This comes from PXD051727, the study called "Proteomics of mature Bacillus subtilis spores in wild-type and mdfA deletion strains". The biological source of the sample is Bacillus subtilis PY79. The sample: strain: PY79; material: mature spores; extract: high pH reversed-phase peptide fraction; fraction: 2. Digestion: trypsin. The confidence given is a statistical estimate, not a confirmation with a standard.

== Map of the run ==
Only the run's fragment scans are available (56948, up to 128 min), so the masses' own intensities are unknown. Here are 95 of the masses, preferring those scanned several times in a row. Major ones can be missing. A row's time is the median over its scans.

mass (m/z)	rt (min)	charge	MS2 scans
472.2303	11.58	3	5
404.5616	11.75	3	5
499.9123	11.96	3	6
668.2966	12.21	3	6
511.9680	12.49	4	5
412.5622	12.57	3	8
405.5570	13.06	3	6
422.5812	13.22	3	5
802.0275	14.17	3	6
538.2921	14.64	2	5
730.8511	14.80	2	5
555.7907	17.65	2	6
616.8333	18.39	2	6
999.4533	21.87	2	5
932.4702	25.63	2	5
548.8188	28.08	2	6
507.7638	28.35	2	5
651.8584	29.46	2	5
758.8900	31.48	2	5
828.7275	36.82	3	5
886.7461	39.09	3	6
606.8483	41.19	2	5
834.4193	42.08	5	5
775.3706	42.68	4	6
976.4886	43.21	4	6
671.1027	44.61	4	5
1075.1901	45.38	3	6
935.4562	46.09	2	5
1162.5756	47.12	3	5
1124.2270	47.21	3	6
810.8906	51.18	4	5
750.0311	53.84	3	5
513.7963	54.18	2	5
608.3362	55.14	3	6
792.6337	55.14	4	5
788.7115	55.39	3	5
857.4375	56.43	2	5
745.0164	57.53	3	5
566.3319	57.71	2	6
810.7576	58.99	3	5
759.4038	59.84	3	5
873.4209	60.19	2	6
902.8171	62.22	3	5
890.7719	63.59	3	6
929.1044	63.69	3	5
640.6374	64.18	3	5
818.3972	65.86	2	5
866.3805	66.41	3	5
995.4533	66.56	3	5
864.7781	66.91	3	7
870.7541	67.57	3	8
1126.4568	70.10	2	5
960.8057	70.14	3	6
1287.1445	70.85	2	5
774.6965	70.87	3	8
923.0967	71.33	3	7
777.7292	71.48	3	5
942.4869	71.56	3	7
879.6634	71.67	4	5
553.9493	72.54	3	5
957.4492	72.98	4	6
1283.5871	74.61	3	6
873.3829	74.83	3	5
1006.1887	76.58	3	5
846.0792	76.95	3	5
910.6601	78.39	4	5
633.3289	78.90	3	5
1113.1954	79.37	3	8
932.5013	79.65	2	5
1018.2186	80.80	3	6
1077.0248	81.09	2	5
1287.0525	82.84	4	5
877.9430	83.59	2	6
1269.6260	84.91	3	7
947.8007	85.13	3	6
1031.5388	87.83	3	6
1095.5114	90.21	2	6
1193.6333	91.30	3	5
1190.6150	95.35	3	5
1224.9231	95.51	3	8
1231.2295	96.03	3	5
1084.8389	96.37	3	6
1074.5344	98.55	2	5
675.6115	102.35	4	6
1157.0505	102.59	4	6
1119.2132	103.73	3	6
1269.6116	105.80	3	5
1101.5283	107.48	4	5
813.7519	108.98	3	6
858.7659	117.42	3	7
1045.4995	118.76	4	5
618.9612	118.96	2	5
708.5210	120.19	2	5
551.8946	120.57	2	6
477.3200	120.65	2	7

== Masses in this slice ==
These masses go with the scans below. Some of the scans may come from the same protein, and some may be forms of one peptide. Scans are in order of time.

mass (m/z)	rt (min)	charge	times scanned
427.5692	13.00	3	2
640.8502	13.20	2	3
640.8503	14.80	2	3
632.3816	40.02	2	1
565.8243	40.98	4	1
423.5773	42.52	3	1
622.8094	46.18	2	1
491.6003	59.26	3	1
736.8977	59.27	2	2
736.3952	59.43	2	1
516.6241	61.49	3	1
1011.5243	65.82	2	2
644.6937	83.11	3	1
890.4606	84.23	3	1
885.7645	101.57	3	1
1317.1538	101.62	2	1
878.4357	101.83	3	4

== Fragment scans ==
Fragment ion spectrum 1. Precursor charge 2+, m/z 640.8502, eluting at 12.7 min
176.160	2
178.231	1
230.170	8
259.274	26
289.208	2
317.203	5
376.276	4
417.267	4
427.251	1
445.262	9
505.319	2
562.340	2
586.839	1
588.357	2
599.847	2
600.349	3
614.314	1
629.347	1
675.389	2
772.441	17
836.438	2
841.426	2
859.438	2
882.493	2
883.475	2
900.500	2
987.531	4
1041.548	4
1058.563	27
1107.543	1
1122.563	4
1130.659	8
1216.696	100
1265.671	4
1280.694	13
Top candidate: [TMT6plex]-SQPSM[Oxidation]EK[TMT6plex]
Certainty: 90%
From: Putative ABC transporter substrate-binding lipoprotein YhfQ (yhfQ, C0SP94)
Peak labels: 230.170: tag ion, 289.208: a1+, 317.203: b1+, 376.276: y1+, 417.267: a2+, 427.251: b2-H2O+, 445.262: b2+, 505.319: y2+, 588.357: y3-CH4SO+, 629.347: b4+, 675.389: y4-CH4SO+, 772.441: y5-CH4SO+, 836.438: y5+, 841.426: b6-CH4SO+, 900.500: y6-CH4SO+, 1280.694: precursor+

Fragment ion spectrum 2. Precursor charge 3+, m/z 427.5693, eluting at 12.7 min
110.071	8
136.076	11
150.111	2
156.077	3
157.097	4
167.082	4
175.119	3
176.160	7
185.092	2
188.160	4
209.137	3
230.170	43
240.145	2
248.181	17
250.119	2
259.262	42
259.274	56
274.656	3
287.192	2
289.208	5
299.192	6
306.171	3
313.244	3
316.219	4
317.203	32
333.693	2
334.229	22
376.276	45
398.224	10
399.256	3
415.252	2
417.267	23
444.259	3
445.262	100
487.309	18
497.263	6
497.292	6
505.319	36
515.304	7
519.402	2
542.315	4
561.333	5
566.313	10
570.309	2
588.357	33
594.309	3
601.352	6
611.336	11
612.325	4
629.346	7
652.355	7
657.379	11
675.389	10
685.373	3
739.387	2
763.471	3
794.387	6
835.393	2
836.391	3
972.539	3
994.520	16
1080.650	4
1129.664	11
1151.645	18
Same neutral mass as scan 1, in a different charge state and at about the same time. Recurring here: that scan's b1+, b2+, b4+, y1+ and y2+.
Top candidate: [TMT6plex]-SQPSM[Oxidation]EK[TMT6plex]
Certainty: 99%
From: Putative ABC transporter substrate-binding lipoprotein YhfQ (yhfQ, C0SP94)
Peak labels: 230.170: tag ion, 289.208: a1+, 317.203: b1+, 376.276: y1+, 417.267: a2+, 445.262: b2+, 487.309: y2-H2O+, 505.319: y2+, 542.315: b3+, 588.357: y3-CH4SO+, 601.352: a4+, 611.336: b4-H2O+, 612.325: b4-NH3+, 629.346: b4+, 652.355: y3+, 675.389: y4-CH4SO+, 739.387: y4+

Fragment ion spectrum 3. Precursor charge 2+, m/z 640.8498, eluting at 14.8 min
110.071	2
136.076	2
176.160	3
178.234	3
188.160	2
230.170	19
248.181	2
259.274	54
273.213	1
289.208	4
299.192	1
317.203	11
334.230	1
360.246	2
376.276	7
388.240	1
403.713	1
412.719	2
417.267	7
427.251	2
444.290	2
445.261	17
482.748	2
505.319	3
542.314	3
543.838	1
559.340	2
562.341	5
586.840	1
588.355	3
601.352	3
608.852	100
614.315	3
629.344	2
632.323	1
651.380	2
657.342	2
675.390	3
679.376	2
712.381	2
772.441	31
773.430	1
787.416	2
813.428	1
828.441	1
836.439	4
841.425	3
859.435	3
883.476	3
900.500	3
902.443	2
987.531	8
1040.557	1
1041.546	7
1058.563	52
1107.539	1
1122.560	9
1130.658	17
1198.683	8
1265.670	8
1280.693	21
Same precursor as scan 1, but 2 min later. The peaks in common include that scan's b1+, b2+, b4+, y1+, y2+ and y5+.
Top candidate: [TMT6plex]-SQPSM[Oxidation]EK[TMT6plex]
Certainty: 90%
From: Putative ABC transporter substrate-binding lipoprotein YhfQ (yhfQ, C0SP94)
Peak labels: 230.170: tag ion, 289.208: a1+, 317.203: b1+, 376.276: y1+, 417.267: a2+, 427.251: b2-H2O+, 445.261: b2+, 482.748: y6++, 505.319: y2+, 542.314: b3+, 588.355: y3-CH4SO+, 601.352: a4+, 608.852: precursor-CH4SO++, 629.344: b4+, 675.390: y4-CH4SO+, 712.381: b5-CH4SO+, 772.441: y5-CH4SO+, 836.439: y5+, 841.425: b6-CH4SO+, 900.500: y6-CH4SO+, 1280.693: precursor+

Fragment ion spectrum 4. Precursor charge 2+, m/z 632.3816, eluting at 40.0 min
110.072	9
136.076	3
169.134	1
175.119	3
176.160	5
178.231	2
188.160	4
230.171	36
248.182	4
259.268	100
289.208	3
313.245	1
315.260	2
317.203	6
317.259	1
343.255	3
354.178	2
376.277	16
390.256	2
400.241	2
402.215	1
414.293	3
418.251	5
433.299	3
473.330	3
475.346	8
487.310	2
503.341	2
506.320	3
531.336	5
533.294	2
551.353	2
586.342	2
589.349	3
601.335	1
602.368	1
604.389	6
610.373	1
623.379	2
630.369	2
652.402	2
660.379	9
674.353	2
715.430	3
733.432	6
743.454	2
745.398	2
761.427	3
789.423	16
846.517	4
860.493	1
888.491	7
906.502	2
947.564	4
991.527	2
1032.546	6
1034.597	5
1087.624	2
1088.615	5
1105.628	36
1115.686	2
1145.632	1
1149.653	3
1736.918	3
Top candidate: [TMT6plex]-STLEEVK[TMT6plex]
Certainty: 99%
From: GTPase HflX (hflX, P94478)
Peak labels: 230.171: tag ion, 289.208: a1+, 317.203: b1+, 376.277: y1+, 390.256: a2+, 400.241: b2-H2O+, 418.251: b2+, 475.346: y2+, 503.341: a3+, 531.336: b3+, 604.389: y3+, 623.379: precursor-H2O++, 660.379: b4+, 733.432: y4+, 761.427: a5+, 789.423: b5+, 846.517: y5+, 860.493: a6+, 888.491: b6+, 947.564: y6+

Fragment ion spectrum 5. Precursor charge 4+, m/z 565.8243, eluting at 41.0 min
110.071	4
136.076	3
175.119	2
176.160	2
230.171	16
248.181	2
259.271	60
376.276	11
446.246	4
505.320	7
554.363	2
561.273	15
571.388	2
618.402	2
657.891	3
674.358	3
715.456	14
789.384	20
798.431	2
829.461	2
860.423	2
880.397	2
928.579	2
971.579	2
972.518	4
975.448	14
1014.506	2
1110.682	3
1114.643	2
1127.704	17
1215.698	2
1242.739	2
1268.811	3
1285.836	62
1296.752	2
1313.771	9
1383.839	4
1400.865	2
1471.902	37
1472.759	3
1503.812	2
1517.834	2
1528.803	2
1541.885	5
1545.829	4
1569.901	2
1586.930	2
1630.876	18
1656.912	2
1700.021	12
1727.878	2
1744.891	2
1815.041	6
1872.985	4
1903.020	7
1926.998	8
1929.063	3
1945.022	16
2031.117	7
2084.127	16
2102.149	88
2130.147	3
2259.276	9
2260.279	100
Top candidate: [TMT6plex]-TDDLDADGK[TMT6plex]RPIEK[TMT6plex]
Certainty: 99%
From: Putative ABC transporter substrate-binding lipoprotein YhfQ (yhfQ, C0SP94)
Peak labels: 230.171: tag ion, 376.276: y1+, 446.246: b2+, 505.320: y2+, 561.273: b3+, 571.388: int GK[TMT6plex]R, 618.402: y3+, 674.358: b4+, 715.456: y4+, 789.384: b5+, 860.423: b6+, 975.448: b7+, 1268.811: y7-NH3+, 1285.836: y7+, 1383.839: y8-NH3+, 1400.865: y8+, 1471.902: y9+, 1517.834: a10+, 1528.803: b10-NH3+, 1545.829: b10+, 1569.901: y10-NH3+, 1586.930: y10+, 1700.021: y11+, 1815.041: y12+, 2260.279: precursor+

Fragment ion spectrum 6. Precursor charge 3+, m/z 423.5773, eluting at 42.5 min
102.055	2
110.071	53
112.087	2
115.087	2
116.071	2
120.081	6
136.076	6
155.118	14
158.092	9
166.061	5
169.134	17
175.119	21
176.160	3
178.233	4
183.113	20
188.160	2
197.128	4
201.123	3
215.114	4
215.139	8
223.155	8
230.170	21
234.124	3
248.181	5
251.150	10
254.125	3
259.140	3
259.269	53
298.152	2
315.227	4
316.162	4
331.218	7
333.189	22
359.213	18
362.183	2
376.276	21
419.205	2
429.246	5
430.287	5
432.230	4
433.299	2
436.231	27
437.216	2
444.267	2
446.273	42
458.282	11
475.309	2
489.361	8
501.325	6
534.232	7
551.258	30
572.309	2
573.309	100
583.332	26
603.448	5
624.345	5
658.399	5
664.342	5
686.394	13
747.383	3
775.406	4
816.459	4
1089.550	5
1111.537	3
Top candidate: [TMT6plex]-EVDIHLGTR
Certainty: 99%
From: Cyclic di-AMP synthase CdaS (cdaS, O31854)
Peak labels: 102.055: Imm-E, 110.071: Imm-H, 112.087: Imm-R-NH3, 158.092: y1-NH3+, 175.119: y1+, 223.155: int IH-CO, 230.170: tag ion, 251.150: int IH, 259.140: y2-NH3+, 316.162: y3-NH3+, 331.218: a1+, 333.189: y3+, 359.213: b1+, 429.246: y4-NH3+, 430.287: a2+, 446.273: y4+, 458.282: b2+, 573.309: b3+, 583.332: y5+, 658.399: a4+, 686.394: b4+

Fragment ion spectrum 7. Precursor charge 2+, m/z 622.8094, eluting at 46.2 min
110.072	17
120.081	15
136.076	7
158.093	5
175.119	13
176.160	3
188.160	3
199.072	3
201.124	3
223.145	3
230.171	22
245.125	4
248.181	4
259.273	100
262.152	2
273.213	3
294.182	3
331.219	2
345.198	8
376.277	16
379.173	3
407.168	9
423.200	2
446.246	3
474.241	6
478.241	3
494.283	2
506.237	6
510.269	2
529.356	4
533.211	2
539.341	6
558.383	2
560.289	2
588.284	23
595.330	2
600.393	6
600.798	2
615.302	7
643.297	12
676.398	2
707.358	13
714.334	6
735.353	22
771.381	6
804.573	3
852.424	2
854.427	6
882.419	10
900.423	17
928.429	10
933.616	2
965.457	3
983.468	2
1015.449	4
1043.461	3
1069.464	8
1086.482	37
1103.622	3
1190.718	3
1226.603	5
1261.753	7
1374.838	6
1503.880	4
Top candidate: [TMT6plex]-DENFFTSR
Certainty: 99%
From: Putative ABC transporter substrate-binding lipoprotein YhfQ (yhfQ, C0SP94)
Peak labels: 120.081: Imm-F, 158.093: y1-NH3+, 175.119: y1+, 230.171: tag ion, 245.125: y2-NH3+, 262.152: y2+, 345.198: b1+, 446.246: a2+, 474.241: b2+, 510.269: y4+, 560.289: a3+, 588.284: b3+, 707.358: a4+, 735.353: b4+, 771.381: y6+, 854.427: a5+, 882.419: b5+, 900.423: y7+, 965.457: b6-H2O+, 983.468: b6+

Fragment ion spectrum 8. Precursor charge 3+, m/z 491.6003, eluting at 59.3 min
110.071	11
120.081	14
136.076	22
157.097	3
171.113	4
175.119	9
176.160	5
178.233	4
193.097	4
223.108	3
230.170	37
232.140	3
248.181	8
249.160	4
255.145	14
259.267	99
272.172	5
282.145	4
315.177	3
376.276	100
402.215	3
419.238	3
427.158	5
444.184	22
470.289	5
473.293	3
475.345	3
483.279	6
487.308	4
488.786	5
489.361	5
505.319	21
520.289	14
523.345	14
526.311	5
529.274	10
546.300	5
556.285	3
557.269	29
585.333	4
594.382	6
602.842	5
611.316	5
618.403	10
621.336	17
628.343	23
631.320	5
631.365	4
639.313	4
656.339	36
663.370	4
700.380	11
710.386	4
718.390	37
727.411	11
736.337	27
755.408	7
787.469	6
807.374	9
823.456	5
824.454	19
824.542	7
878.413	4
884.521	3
Top candidate: [TMT6plex]-FEDDAAAFK[TMT6plex] with an M+1 precursor
Certainty: 99%
From: GTPase HflX (hflX, P94478)
Peak labels: 120.081: Imm-F, 230.170: tag ion, 376.276: y1+, 523.345: y2+, 594.382: y3+, 736.337: b4+, 807.374: b5+, 878.413: b6+

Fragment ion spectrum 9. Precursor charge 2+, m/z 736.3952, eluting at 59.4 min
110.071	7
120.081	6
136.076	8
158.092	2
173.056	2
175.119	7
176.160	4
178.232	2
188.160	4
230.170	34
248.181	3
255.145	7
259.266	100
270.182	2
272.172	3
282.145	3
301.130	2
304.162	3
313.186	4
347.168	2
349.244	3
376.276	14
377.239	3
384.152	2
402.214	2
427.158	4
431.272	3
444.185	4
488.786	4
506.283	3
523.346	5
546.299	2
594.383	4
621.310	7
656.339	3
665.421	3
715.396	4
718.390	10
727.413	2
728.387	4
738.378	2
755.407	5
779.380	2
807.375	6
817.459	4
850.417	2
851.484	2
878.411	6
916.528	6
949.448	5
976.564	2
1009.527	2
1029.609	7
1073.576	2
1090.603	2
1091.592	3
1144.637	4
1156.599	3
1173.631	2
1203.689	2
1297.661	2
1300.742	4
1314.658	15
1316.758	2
Top candidate: [TMT6plex]-FEDDAAAFK[TMT6plex]
Certainty: 99%
From: GTPase HflX (hflX, P94478)
Peak labels: 120.081: Imm-F, 230.170: tag ion, 349.244: a1+, 376.276: y1+, 377.239: b1+, 506.283: b2+, 523.346: y2+, 594.383: y3+, 621.310: b3+, 665.421: y4+, 779.380: a5+, 807.375: b5+, 850.417: a6+, 851.484: y6+, 878.411: b6+, 949.448: b7+

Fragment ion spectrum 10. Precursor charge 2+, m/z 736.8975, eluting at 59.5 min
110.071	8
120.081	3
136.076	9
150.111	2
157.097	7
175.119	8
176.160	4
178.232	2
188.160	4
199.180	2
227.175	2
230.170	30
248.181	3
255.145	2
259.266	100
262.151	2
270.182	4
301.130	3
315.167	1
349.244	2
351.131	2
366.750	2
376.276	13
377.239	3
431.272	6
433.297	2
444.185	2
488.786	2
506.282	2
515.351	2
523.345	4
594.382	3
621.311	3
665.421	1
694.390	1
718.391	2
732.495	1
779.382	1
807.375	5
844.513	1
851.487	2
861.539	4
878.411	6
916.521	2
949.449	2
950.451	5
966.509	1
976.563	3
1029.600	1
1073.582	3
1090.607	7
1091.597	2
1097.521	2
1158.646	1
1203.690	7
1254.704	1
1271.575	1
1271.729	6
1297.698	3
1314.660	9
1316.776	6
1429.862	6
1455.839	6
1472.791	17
Top candidate: [TMT6plex]-FEDDAAAFK[TMT6plex] with an M+1 precursor
Certainty: 90%
From: GTPase HflX (hflX, P94478)
Peak labels: 120.081: Imm-F, 230.170: tag ion, 349.244: a1+, 376.276: y1+, 377.239: b1+, 506.282: b2+, 523.345: y2+, 594.382: y3+, 621.311: b3+, 665.421: y4+, 779.382: a5+, 807.375: b5+, 851.487: y6+, 878.411: b6+, 949.449: b7+, 950.451: b7+ 13C, 966.509: y7+

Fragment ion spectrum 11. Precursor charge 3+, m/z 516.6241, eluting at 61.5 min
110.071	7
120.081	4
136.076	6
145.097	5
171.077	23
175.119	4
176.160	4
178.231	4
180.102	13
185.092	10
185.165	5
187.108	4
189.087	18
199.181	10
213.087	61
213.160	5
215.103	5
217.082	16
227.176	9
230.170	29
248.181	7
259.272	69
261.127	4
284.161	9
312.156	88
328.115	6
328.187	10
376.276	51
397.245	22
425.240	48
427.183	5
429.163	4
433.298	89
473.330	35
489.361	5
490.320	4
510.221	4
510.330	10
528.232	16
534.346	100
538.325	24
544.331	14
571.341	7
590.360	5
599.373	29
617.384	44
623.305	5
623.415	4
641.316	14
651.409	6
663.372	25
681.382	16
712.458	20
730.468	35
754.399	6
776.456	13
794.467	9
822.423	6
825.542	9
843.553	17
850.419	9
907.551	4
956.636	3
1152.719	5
Top candidate: TDPDVIILM[Oxidation]TGK[TMT6plex]
Certainty: 99%
From: Putative ABC transporter substrate-binding lipoprotein YhfQ (yhfQ, C0SP94)
Peak labels: 189.087: a2+, 217.082: b2+, 230.170: tag ion, 312.156: int PDV, 328.115: int DPD, 328.187: int DVI, 376.276: y1+, 425.240: int PDVI, 427.183: int DPDV, 429.163: b4+, 433.298: y2+, 510.221: b5-H2O+, 528.232: b5+, 534.346: y3+, 538.325: int PDVII, 617.384: y4-CH4SO+, 623.305: b6-H2O+, 641.316: b6+, 651.409: int PDVIIL, 663.372: y4-H2O+, 681.382: y4+, 730.468: y5-CH4SO+, 754.399: b7+, 776.456: y5-H2O+, 794.467: y5+, 843.553: y6-CH4SO+, 907.551: y6+, 956.636: y7-CH4SO+

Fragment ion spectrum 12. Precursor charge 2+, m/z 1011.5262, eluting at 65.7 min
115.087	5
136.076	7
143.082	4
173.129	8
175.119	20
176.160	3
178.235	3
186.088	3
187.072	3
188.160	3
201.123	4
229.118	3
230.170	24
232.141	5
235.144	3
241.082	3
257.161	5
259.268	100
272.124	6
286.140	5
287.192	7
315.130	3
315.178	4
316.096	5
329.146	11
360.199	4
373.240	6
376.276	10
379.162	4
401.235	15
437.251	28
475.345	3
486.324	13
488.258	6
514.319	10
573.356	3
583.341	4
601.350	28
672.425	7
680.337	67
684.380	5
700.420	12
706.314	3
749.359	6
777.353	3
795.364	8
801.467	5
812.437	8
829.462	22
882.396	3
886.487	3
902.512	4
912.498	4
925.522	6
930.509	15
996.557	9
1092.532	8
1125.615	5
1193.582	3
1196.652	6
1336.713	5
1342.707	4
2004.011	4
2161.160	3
Top candidate: [TMT6plex]-GNLSVETPLSN[Deamidated]AGDYVR
Certainty: 99%
From: Uncharacterized protein YcgI (ycgI, O31473)
Peak labels: 136.076: Imm-Y, 173.129: int LS-CO, 175.119: y1+, 187.072: int N[Deamidated]A, 201.123: int LS, 229.118: int VE, 230.170: tag ion, 257.161: y2-NH3+, 287.192: b1+, 373.240: a2+, 401.235: b2+, 437.251: y3+, 486.324: a3+, 514.319: b3+, 573.356: a4+, 583.341: b4-H2O+, 601.350: b4+, 672.425: a5+, 680.337: y6+, 700.420: b5+, 777.353: y7-H2O+, 795.364: y7+, 801.467: a6+, 812.437: b6-NH3+, 829.462: b6+, 882.396: y8+, 902.512: a7+, 912.498: b7-H2O+, 930.509: b7+, 1092.532: y10+, 1193.582: y11+, 1342.707: b11+

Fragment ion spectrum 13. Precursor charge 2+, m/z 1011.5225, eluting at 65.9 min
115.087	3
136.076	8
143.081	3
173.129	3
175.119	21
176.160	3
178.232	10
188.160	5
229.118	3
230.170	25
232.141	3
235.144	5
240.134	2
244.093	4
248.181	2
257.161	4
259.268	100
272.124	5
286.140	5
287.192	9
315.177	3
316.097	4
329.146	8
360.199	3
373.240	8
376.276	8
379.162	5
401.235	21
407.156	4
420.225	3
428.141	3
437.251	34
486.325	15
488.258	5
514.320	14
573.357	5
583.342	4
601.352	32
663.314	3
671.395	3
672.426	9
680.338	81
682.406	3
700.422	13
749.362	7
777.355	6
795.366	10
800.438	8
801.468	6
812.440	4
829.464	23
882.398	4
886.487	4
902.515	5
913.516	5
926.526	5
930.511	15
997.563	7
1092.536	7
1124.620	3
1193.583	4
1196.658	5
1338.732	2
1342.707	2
The same precursor as scan 12 and at about the same time. Recurring here: scan 12's b11+, y1+, y3+, y6+, y7+, y8+, y10+ and y11+.
Top candidate: [TMT6plex]-GNLSVETPLSN[Deamidated]AGDYVR
Certainty: 99%
From: Uncharacterized protein YcgI (ycgI, O31473)
Peak labels: 136.076: Imm-Y, 175.119: y1+, 229.118: int VE, 230.170: tag ion, 244.093: int N[Deamidated]AG, 257.161: y2-NH3+, 287.192: b1+, 373.240: a2+, 401.235: b2+, 407.156: int AGDY, 420.225: y3-NH3+, 437.251: y3+, 486.325: a3+, 514.320: b3+, 573.357: a4+, 583.342: b4-H2O+, 601.352: b4+, 663.314: y6-NH3+, 672.426: a5+, 680.338: y6+, 682.406: b5-H2O+, 700.422: b5+, 777.355: y7-H2O+, 795.366: y7+, 801.468: a6+, 812.440: b6-NH3+, 829.464: b6+, 882.398: y8+, 902.515: a7+, 930.511: b7+, 1092.536: y10+, 1193.583: y11+, 1342.707: b11+

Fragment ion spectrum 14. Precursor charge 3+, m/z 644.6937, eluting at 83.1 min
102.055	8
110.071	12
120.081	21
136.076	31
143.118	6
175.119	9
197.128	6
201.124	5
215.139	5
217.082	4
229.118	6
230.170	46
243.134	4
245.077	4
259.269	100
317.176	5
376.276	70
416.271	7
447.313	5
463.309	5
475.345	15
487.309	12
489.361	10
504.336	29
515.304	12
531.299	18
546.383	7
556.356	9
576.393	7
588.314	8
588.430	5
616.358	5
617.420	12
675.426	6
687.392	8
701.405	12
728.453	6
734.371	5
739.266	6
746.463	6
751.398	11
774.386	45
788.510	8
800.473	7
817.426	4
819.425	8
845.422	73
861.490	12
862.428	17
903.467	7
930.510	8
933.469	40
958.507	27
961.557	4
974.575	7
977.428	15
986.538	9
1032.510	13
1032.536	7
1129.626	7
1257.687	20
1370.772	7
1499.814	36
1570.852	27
Top candidate: [TMT6plex]-SVDGAN[Deamidated]AILDELQK[TMT6plex]
Certainty: 98%
From: Putative ABC transporter substrate-binding lipoprotein YhfQ (yhfQ, C0SP94)
Peak labels: 102.055: Imm-E, 230.170: tag ion, 376.276: y1+, 416.271: b2+, 487.309: y2-NH3+, 504.336: y2+, 531.299: b3+, 617.420: y3+, 728.453: y4-H2O+, 746.463: y4+, 774.386: b6+, 817.426: a7+, 845.422: b7+, 861.490: y5+, 930.510: a8+, 958.507: b8+, 974.575: y6+

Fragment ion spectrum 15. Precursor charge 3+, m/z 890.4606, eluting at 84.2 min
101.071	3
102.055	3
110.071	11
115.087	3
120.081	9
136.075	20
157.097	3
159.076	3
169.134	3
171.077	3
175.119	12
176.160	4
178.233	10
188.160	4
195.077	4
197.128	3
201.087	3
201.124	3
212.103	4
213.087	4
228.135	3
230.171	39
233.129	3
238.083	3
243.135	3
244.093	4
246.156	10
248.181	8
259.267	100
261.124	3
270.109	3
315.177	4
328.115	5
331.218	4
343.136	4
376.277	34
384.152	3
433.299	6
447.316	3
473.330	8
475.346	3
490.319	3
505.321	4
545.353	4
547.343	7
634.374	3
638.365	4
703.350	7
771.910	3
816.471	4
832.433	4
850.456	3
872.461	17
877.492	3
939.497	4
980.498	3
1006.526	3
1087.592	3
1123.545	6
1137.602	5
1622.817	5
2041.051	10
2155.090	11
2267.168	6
Top candidate: [TMT6plex]-LTTPDDLTSAEAIMESESGNK[TMT6plex] with an M+2 precursor
Certainty: 85%
From: 2-C-methyl-D-erythritol 4-phosphate cytidylyltransferase (ispD, Q06755)
Peak labels: 102.055: Imm-E, 230.171: tag ion, 376.277: y1+, 490.319: y2+, 545.353: b3+, 547.343: y3+, 634.374: y4+, 703.350: y11-H2O++, 832.433: y6-H2O+, 850.456: y6+, 872.461: b6+

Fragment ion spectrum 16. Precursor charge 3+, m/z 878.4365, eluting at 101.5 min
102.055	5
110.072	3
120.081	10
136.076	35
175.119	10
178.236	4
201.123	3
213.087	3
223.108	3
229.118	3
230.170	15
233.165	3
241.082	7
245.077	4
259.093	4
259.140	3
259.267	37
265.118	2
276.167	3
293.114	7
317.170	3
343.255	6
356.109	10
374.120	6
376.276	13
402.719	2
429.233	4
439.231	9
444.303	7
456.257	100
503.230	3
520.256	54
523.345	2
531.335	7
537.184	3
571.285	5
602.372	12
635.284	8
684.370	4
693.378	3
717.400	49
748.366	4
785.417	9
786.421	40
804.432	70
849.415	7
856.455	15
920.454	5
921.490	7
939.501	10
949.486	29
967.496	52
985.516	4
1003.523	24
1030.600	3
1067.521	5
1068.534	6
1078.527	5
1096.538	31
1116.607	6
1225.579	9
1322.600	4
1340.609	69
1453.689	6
Top candidate: [TMT6plex]-LTSADSYEEDLLFATLDPM[Oxidation]TR
Certainty: 99%
From: GTPase HflX (hflX, P94478)
Peak labels: 102.055: Imm-E, 120.081: Imm-F, 136.076: Imm-Y, 175.119: y1+, 201.123: int DL-CO, 213.087: int DP, 229.118: int DL, 230.170: tag ion, 241.082: int EE-H2O, 245.077: int ED, 259.093: int EE, 259.140: y2-NH3+, 265.118: int YE-CO, 276.167: y2+, 293.114: int YE, 343.255: b1+, 356.109: int EED-H2O, 374.120: int EED, 444.303: b2+, 456.257: y4-CH4SO+, 503.230: y4-NH3+, 520.256: y4+, 531.335: b3+, 537.184: int YEED, 571.285: y5-CH4SO+, 602.372: b4+, 635.284: y5+, 684.370: y6-CH4SO+, 717.400: b5+, 748.366: y6+, 785.417: y7-CH4SO+, 786.421: b6-H2O+, 804.432: b6+, 849.415: y7+, 856.455: y8-CH4SO+, 920.454: y8+, 939.501: a7+, 949.486: b7-H2O+, 967.496: b7+, 1003.523: y9-CH4SO+, 1067.521: y9+, 1068.534: y9+ 13C, 1078.527: b8-H2O+, 1096.538: b8+, 1116.607: y10-CH4SO+, 1225.579: b9+, 1322.600: b10-H2O+, 1340.609: b10+, 1453.689: b11+

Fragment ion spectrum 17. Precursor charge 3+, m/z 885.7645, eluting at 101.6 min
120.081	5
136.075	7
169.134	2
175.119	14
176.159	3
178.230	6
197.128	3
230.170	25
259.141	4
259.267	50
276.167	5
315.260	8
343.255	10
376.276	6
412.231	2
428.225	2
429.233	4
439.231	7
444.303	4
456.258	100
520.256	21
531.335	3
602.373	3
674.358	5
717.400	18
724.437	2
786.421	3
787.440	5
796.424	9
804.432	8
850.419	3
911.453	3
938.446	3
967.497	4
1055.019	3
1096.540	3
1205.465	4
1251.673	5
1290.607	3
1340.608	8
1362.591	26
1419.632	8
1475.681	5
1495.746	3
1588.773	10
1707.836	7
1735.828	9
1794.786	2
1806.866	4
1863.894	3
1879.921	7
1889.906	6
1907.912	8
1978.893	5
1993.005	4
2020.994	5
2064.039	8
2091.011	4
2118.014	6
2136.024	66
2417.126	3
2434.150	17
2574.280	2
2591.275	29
Compared with scan 16, this peptide measures about 21.98 Da heavier. The peaks in common include scan 16's b4+, b5+, b6+, b7+, b8+, y1+, y2+ and y4+. Moved by the same mass: scan 16's b10+ to 1362.591, b11+ to 1475.681.
Top candidate: [TMT6plex]-LTSADSYEEDLLFATLDPM[Oxidation]TR + a sodium ion in place of a proton (+21.982 Da) (site open)
Certainty: 85%
From: GTPase HflX (hflX, P94478)
Peak labels: 120.081: Imm-F, 136.075: Imm-Y, 175.119: y1+, 230.170: tag ion, 259.141: y2-NH3+, 276.167: y2+, 315.260: a1+, 343.255: b1+, 444.303: b2+, 456.258: y4-CH4SO+, 520.256: y4+, 531.335: b3+, 602.373: b4+, 717.400: b5+, 786.421: b6-H2O+, 804.432: b6+, 967.497: b7+, 1096.540: b8+, 1362.591: b10+, 1475.681: b11+, 1495.746: y13-CH4SO+, 1588.773: b12+, 1707.836: a13+, 1735.828: b13+, 1806.866: b14+, 1879.921: a15+, 1889.906: b15-H2O+, 1907.912: b15+, 1993.005: a16+, 2020.994: b16+, 2118.014: b17-H2O+, 2136.024: b17+

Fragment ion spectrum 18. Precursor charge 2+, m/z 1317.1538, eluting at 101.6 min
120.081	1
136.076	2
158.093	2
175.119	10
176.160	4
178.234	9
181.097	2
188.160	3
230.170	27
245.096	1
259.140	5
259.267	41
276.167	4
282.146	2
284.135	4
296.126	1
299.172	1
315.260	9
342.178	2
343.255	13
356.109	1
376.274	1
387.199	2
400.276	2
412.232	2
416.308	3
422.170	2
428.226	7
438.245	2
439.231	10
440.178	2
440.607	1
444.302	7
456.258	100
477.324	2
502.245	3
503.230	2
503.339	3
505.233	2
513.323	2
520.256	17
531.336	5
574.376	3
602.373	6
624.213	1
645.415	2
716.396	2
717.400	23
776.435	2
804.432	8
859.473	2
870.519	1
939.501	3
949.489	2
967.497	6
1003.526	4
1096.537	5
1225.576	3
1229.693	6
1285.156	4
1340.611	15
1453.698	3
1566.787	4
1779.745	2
The same neutral mass as scan 16, at another charge and at about the same time. The peaks in common include that scan's b7+, b8+, b9+, b10+, b11+, y1+, y2+ and y4+.
Top candidate: [TMT6plex]-LTSADSYEEDLLFATLDPM[Oxidation]TR
Certainty: 90%
From: GTPase HflX (hflX, P94478)
Peak labels: 120.081: Imm-F, 136.076: Imm-Y, 158.093: y1-NH3+, 175.119: y1+, 230.170: tag ion, 259.140: y2-NH3+, 276.167: y2+, 315.260: a1+, 343.255: b1+, 416.308: a2+, 444.302: b2+, 456.258: y4-CH4SO+, 502.245: y4-H2O+, 503.230: y4-NH3+, 503.339: a3+, 513.323: b3-H2O+, 520.256: y4+, 531.336: b3+, 574.376: a4+, 602.373: b4+, 717.400: b5+, 776.435: a6+, 804.432: b6+, 939.501: a7+, 949.489: b7-H2O+, 967.497: b7+, 1003.526: y9-CH4SO+, 1096.537: b8+, 1225.576: b9+, 1229.693: y11-CH4SO+, 1285.156: precursor-CH4SO++, 1340.611: b10+, 1453.698: b11+, 1566.787: b12+

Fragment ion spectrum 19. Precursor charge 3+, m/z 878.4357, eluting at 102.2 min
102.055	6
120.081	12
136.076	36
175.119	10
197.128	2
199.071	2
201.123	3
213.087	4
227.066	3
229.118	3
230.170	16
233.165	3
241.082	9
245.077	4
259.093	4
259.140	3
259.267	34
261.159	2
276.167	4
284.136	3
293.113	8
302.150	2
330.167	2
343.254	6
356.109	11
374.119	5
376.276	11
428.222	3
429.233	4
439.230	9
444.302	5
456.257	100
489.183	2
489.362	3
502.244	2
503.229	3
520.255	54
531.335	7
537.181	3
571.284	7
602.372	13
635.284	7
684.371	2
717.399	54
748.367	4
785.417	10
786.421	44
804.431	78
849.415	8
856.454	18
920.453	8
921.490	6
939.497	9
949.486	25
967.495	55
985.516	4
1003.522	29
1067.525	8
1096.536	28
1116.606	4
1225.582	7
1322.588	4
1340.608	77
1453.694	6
Same precursor as scan 16. Shared peaks include scan 16's y1+, y2+, y4+, y5+, y6+, y7+, y8+ and y9+.
Top candidate: [TMT6plex]-LTSADSYEEDLLFATLDPM[Oxidation]TR
Certainty: 99%
From: GTPase HflX (hflX, P94478)
Peak labels: 102.055: Imm-E, 120.081: Imm-F, 136.076: Imm-Y, 175.119: y1+, 201.123: int DL-CO, 213.087: int DP, 227.066: int ED-H2O, 229.118: int DL, 230.170: tag ion, 233.165: int LF-CO, 241.082: int EE-H2O, 245.077: int ED, 259.093: int EE, 259.140: y2-NH3+, 261.159: int LF, 276.167: y2+, 293.113: int YE, 330.167: int TLD, 343.254: b1+, 356.109: int EED-H2O, 374.119: int EED, 444.302: b2+, 456.257: y4-CH4SO+, 502.244: y4-H2O+, 503.229: y4-NH3+, 520.255: y4+, 531.335: b3+, 537.181: int YEED, 571.284: y5-CH4SO+, 602.372: b4+, 635.284: y5+, 684.371: y6-CH4SO+, 717.399: b5+, 748.367: y6+, 785.417: y7-CH4SO+, 786.421: b6-H2O+, 804.431: b6+, 849.415: y7+, 856.454: y8-CH4SO+, 920.453: y8+, 939.497: a7+, 949.486: b7-H2O+, 967.495: b7+, 1003.522: y9-CH4SO+, 1067.525: y9+, 1096.536: b8+, 1116.606: y10-CH4SO+, 1225.582: b9+, 1322.588: b10-H2O+, 1340.608: b10+, 1453.694: b11+

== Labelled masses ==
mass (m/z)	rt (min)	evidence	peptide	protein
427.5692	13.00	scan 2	[TMT6plex]-SQPSM[Oxidation]EK[TMT6plex]	yhfQ
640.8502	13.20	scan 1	[TMT6plex]-SQPSM[Oxidation]EK[TMT6plex]	yhfQ
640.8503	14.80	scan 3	[TMT6plex]-SQPSM[Oxidation]EK[TMT6plex]	yhfQ
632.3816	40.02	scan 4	[TMT6plex]-STLEEVK[TMT6plex]	hflX
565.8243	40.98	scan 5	[TMT6plex]-TDDLDADGK[TMT6plex]RPIEK[TMT6plex]	yhfQ
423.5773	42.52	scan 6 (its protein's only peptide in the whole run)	[TMT6plex]-EVDIHLGTR	cdaS (rests on one peptide)
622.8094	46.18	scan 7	[TMT6plex]-DENFFTSR	yhfQ
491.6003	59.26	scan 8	[TMT6plex]-FEDDAAAFK[TMT6plex] with an M+1 precursor	hflX
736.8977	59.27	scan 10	[TMT6plex]-FEDDAAAFK[TMT6plex] with an M+1 precursor	hflX
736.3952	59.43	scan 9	[TMT6plex]-FEDDAAAFK[TMT6plex]	hflX
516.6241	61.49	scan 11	TDPDVIILM[Oxidation]TGK[TMT6plex]	yhfQ
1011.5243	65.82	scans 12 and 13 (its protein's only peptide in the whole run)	[TMT6plex]-GNLSVETPLSN[Deamidated]AGDYVR	ycgI (rests on one peptide)
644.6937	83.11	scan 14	[TMT6plex]-SVDGAN[Deamidated]AILDELQK[TMT6plex]	yhfQ
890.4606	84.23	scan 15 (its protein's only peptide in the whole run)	[TMT6plex]-LTTPDDLTSAEAIMESESGNK[TMT6plex] with an M+2 precursor	ispD (rests on one peptide)
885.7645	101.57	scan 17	[TMT6plex]-LTSADSYEEDLLFATLDPM[Oxidation]TR + a sodium ion in place of a proton (+21.982 Da) (site open)	hflX
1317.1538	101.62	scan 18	[TMT6plex]-LTSADSYEEDLLFATLDPM[Oxidation]TR	hflX
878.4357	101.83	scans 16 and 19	[TMT6plex]-LTSADSYEEDLLFATLDPM[Oxidation]TR	hflX

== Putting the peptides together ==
- Scans 1, 2, 3, 5, 7, 11 and 14: 5 peptides of Putative ABC transporter substrate-binding lipoprotein YhfQ (yhfQ, C0SP94). These scans cover residues 101-107, 205-212, 250-275 and 303-316 of its 323 residues.
- Scans 4, 8, 9, 10, 16, 17, 18 and 19: 3 peptides of GTPase HflX (hflX, P94478). These scans cover residues 220-240, 272-278 and 344-352 of its 420 residues.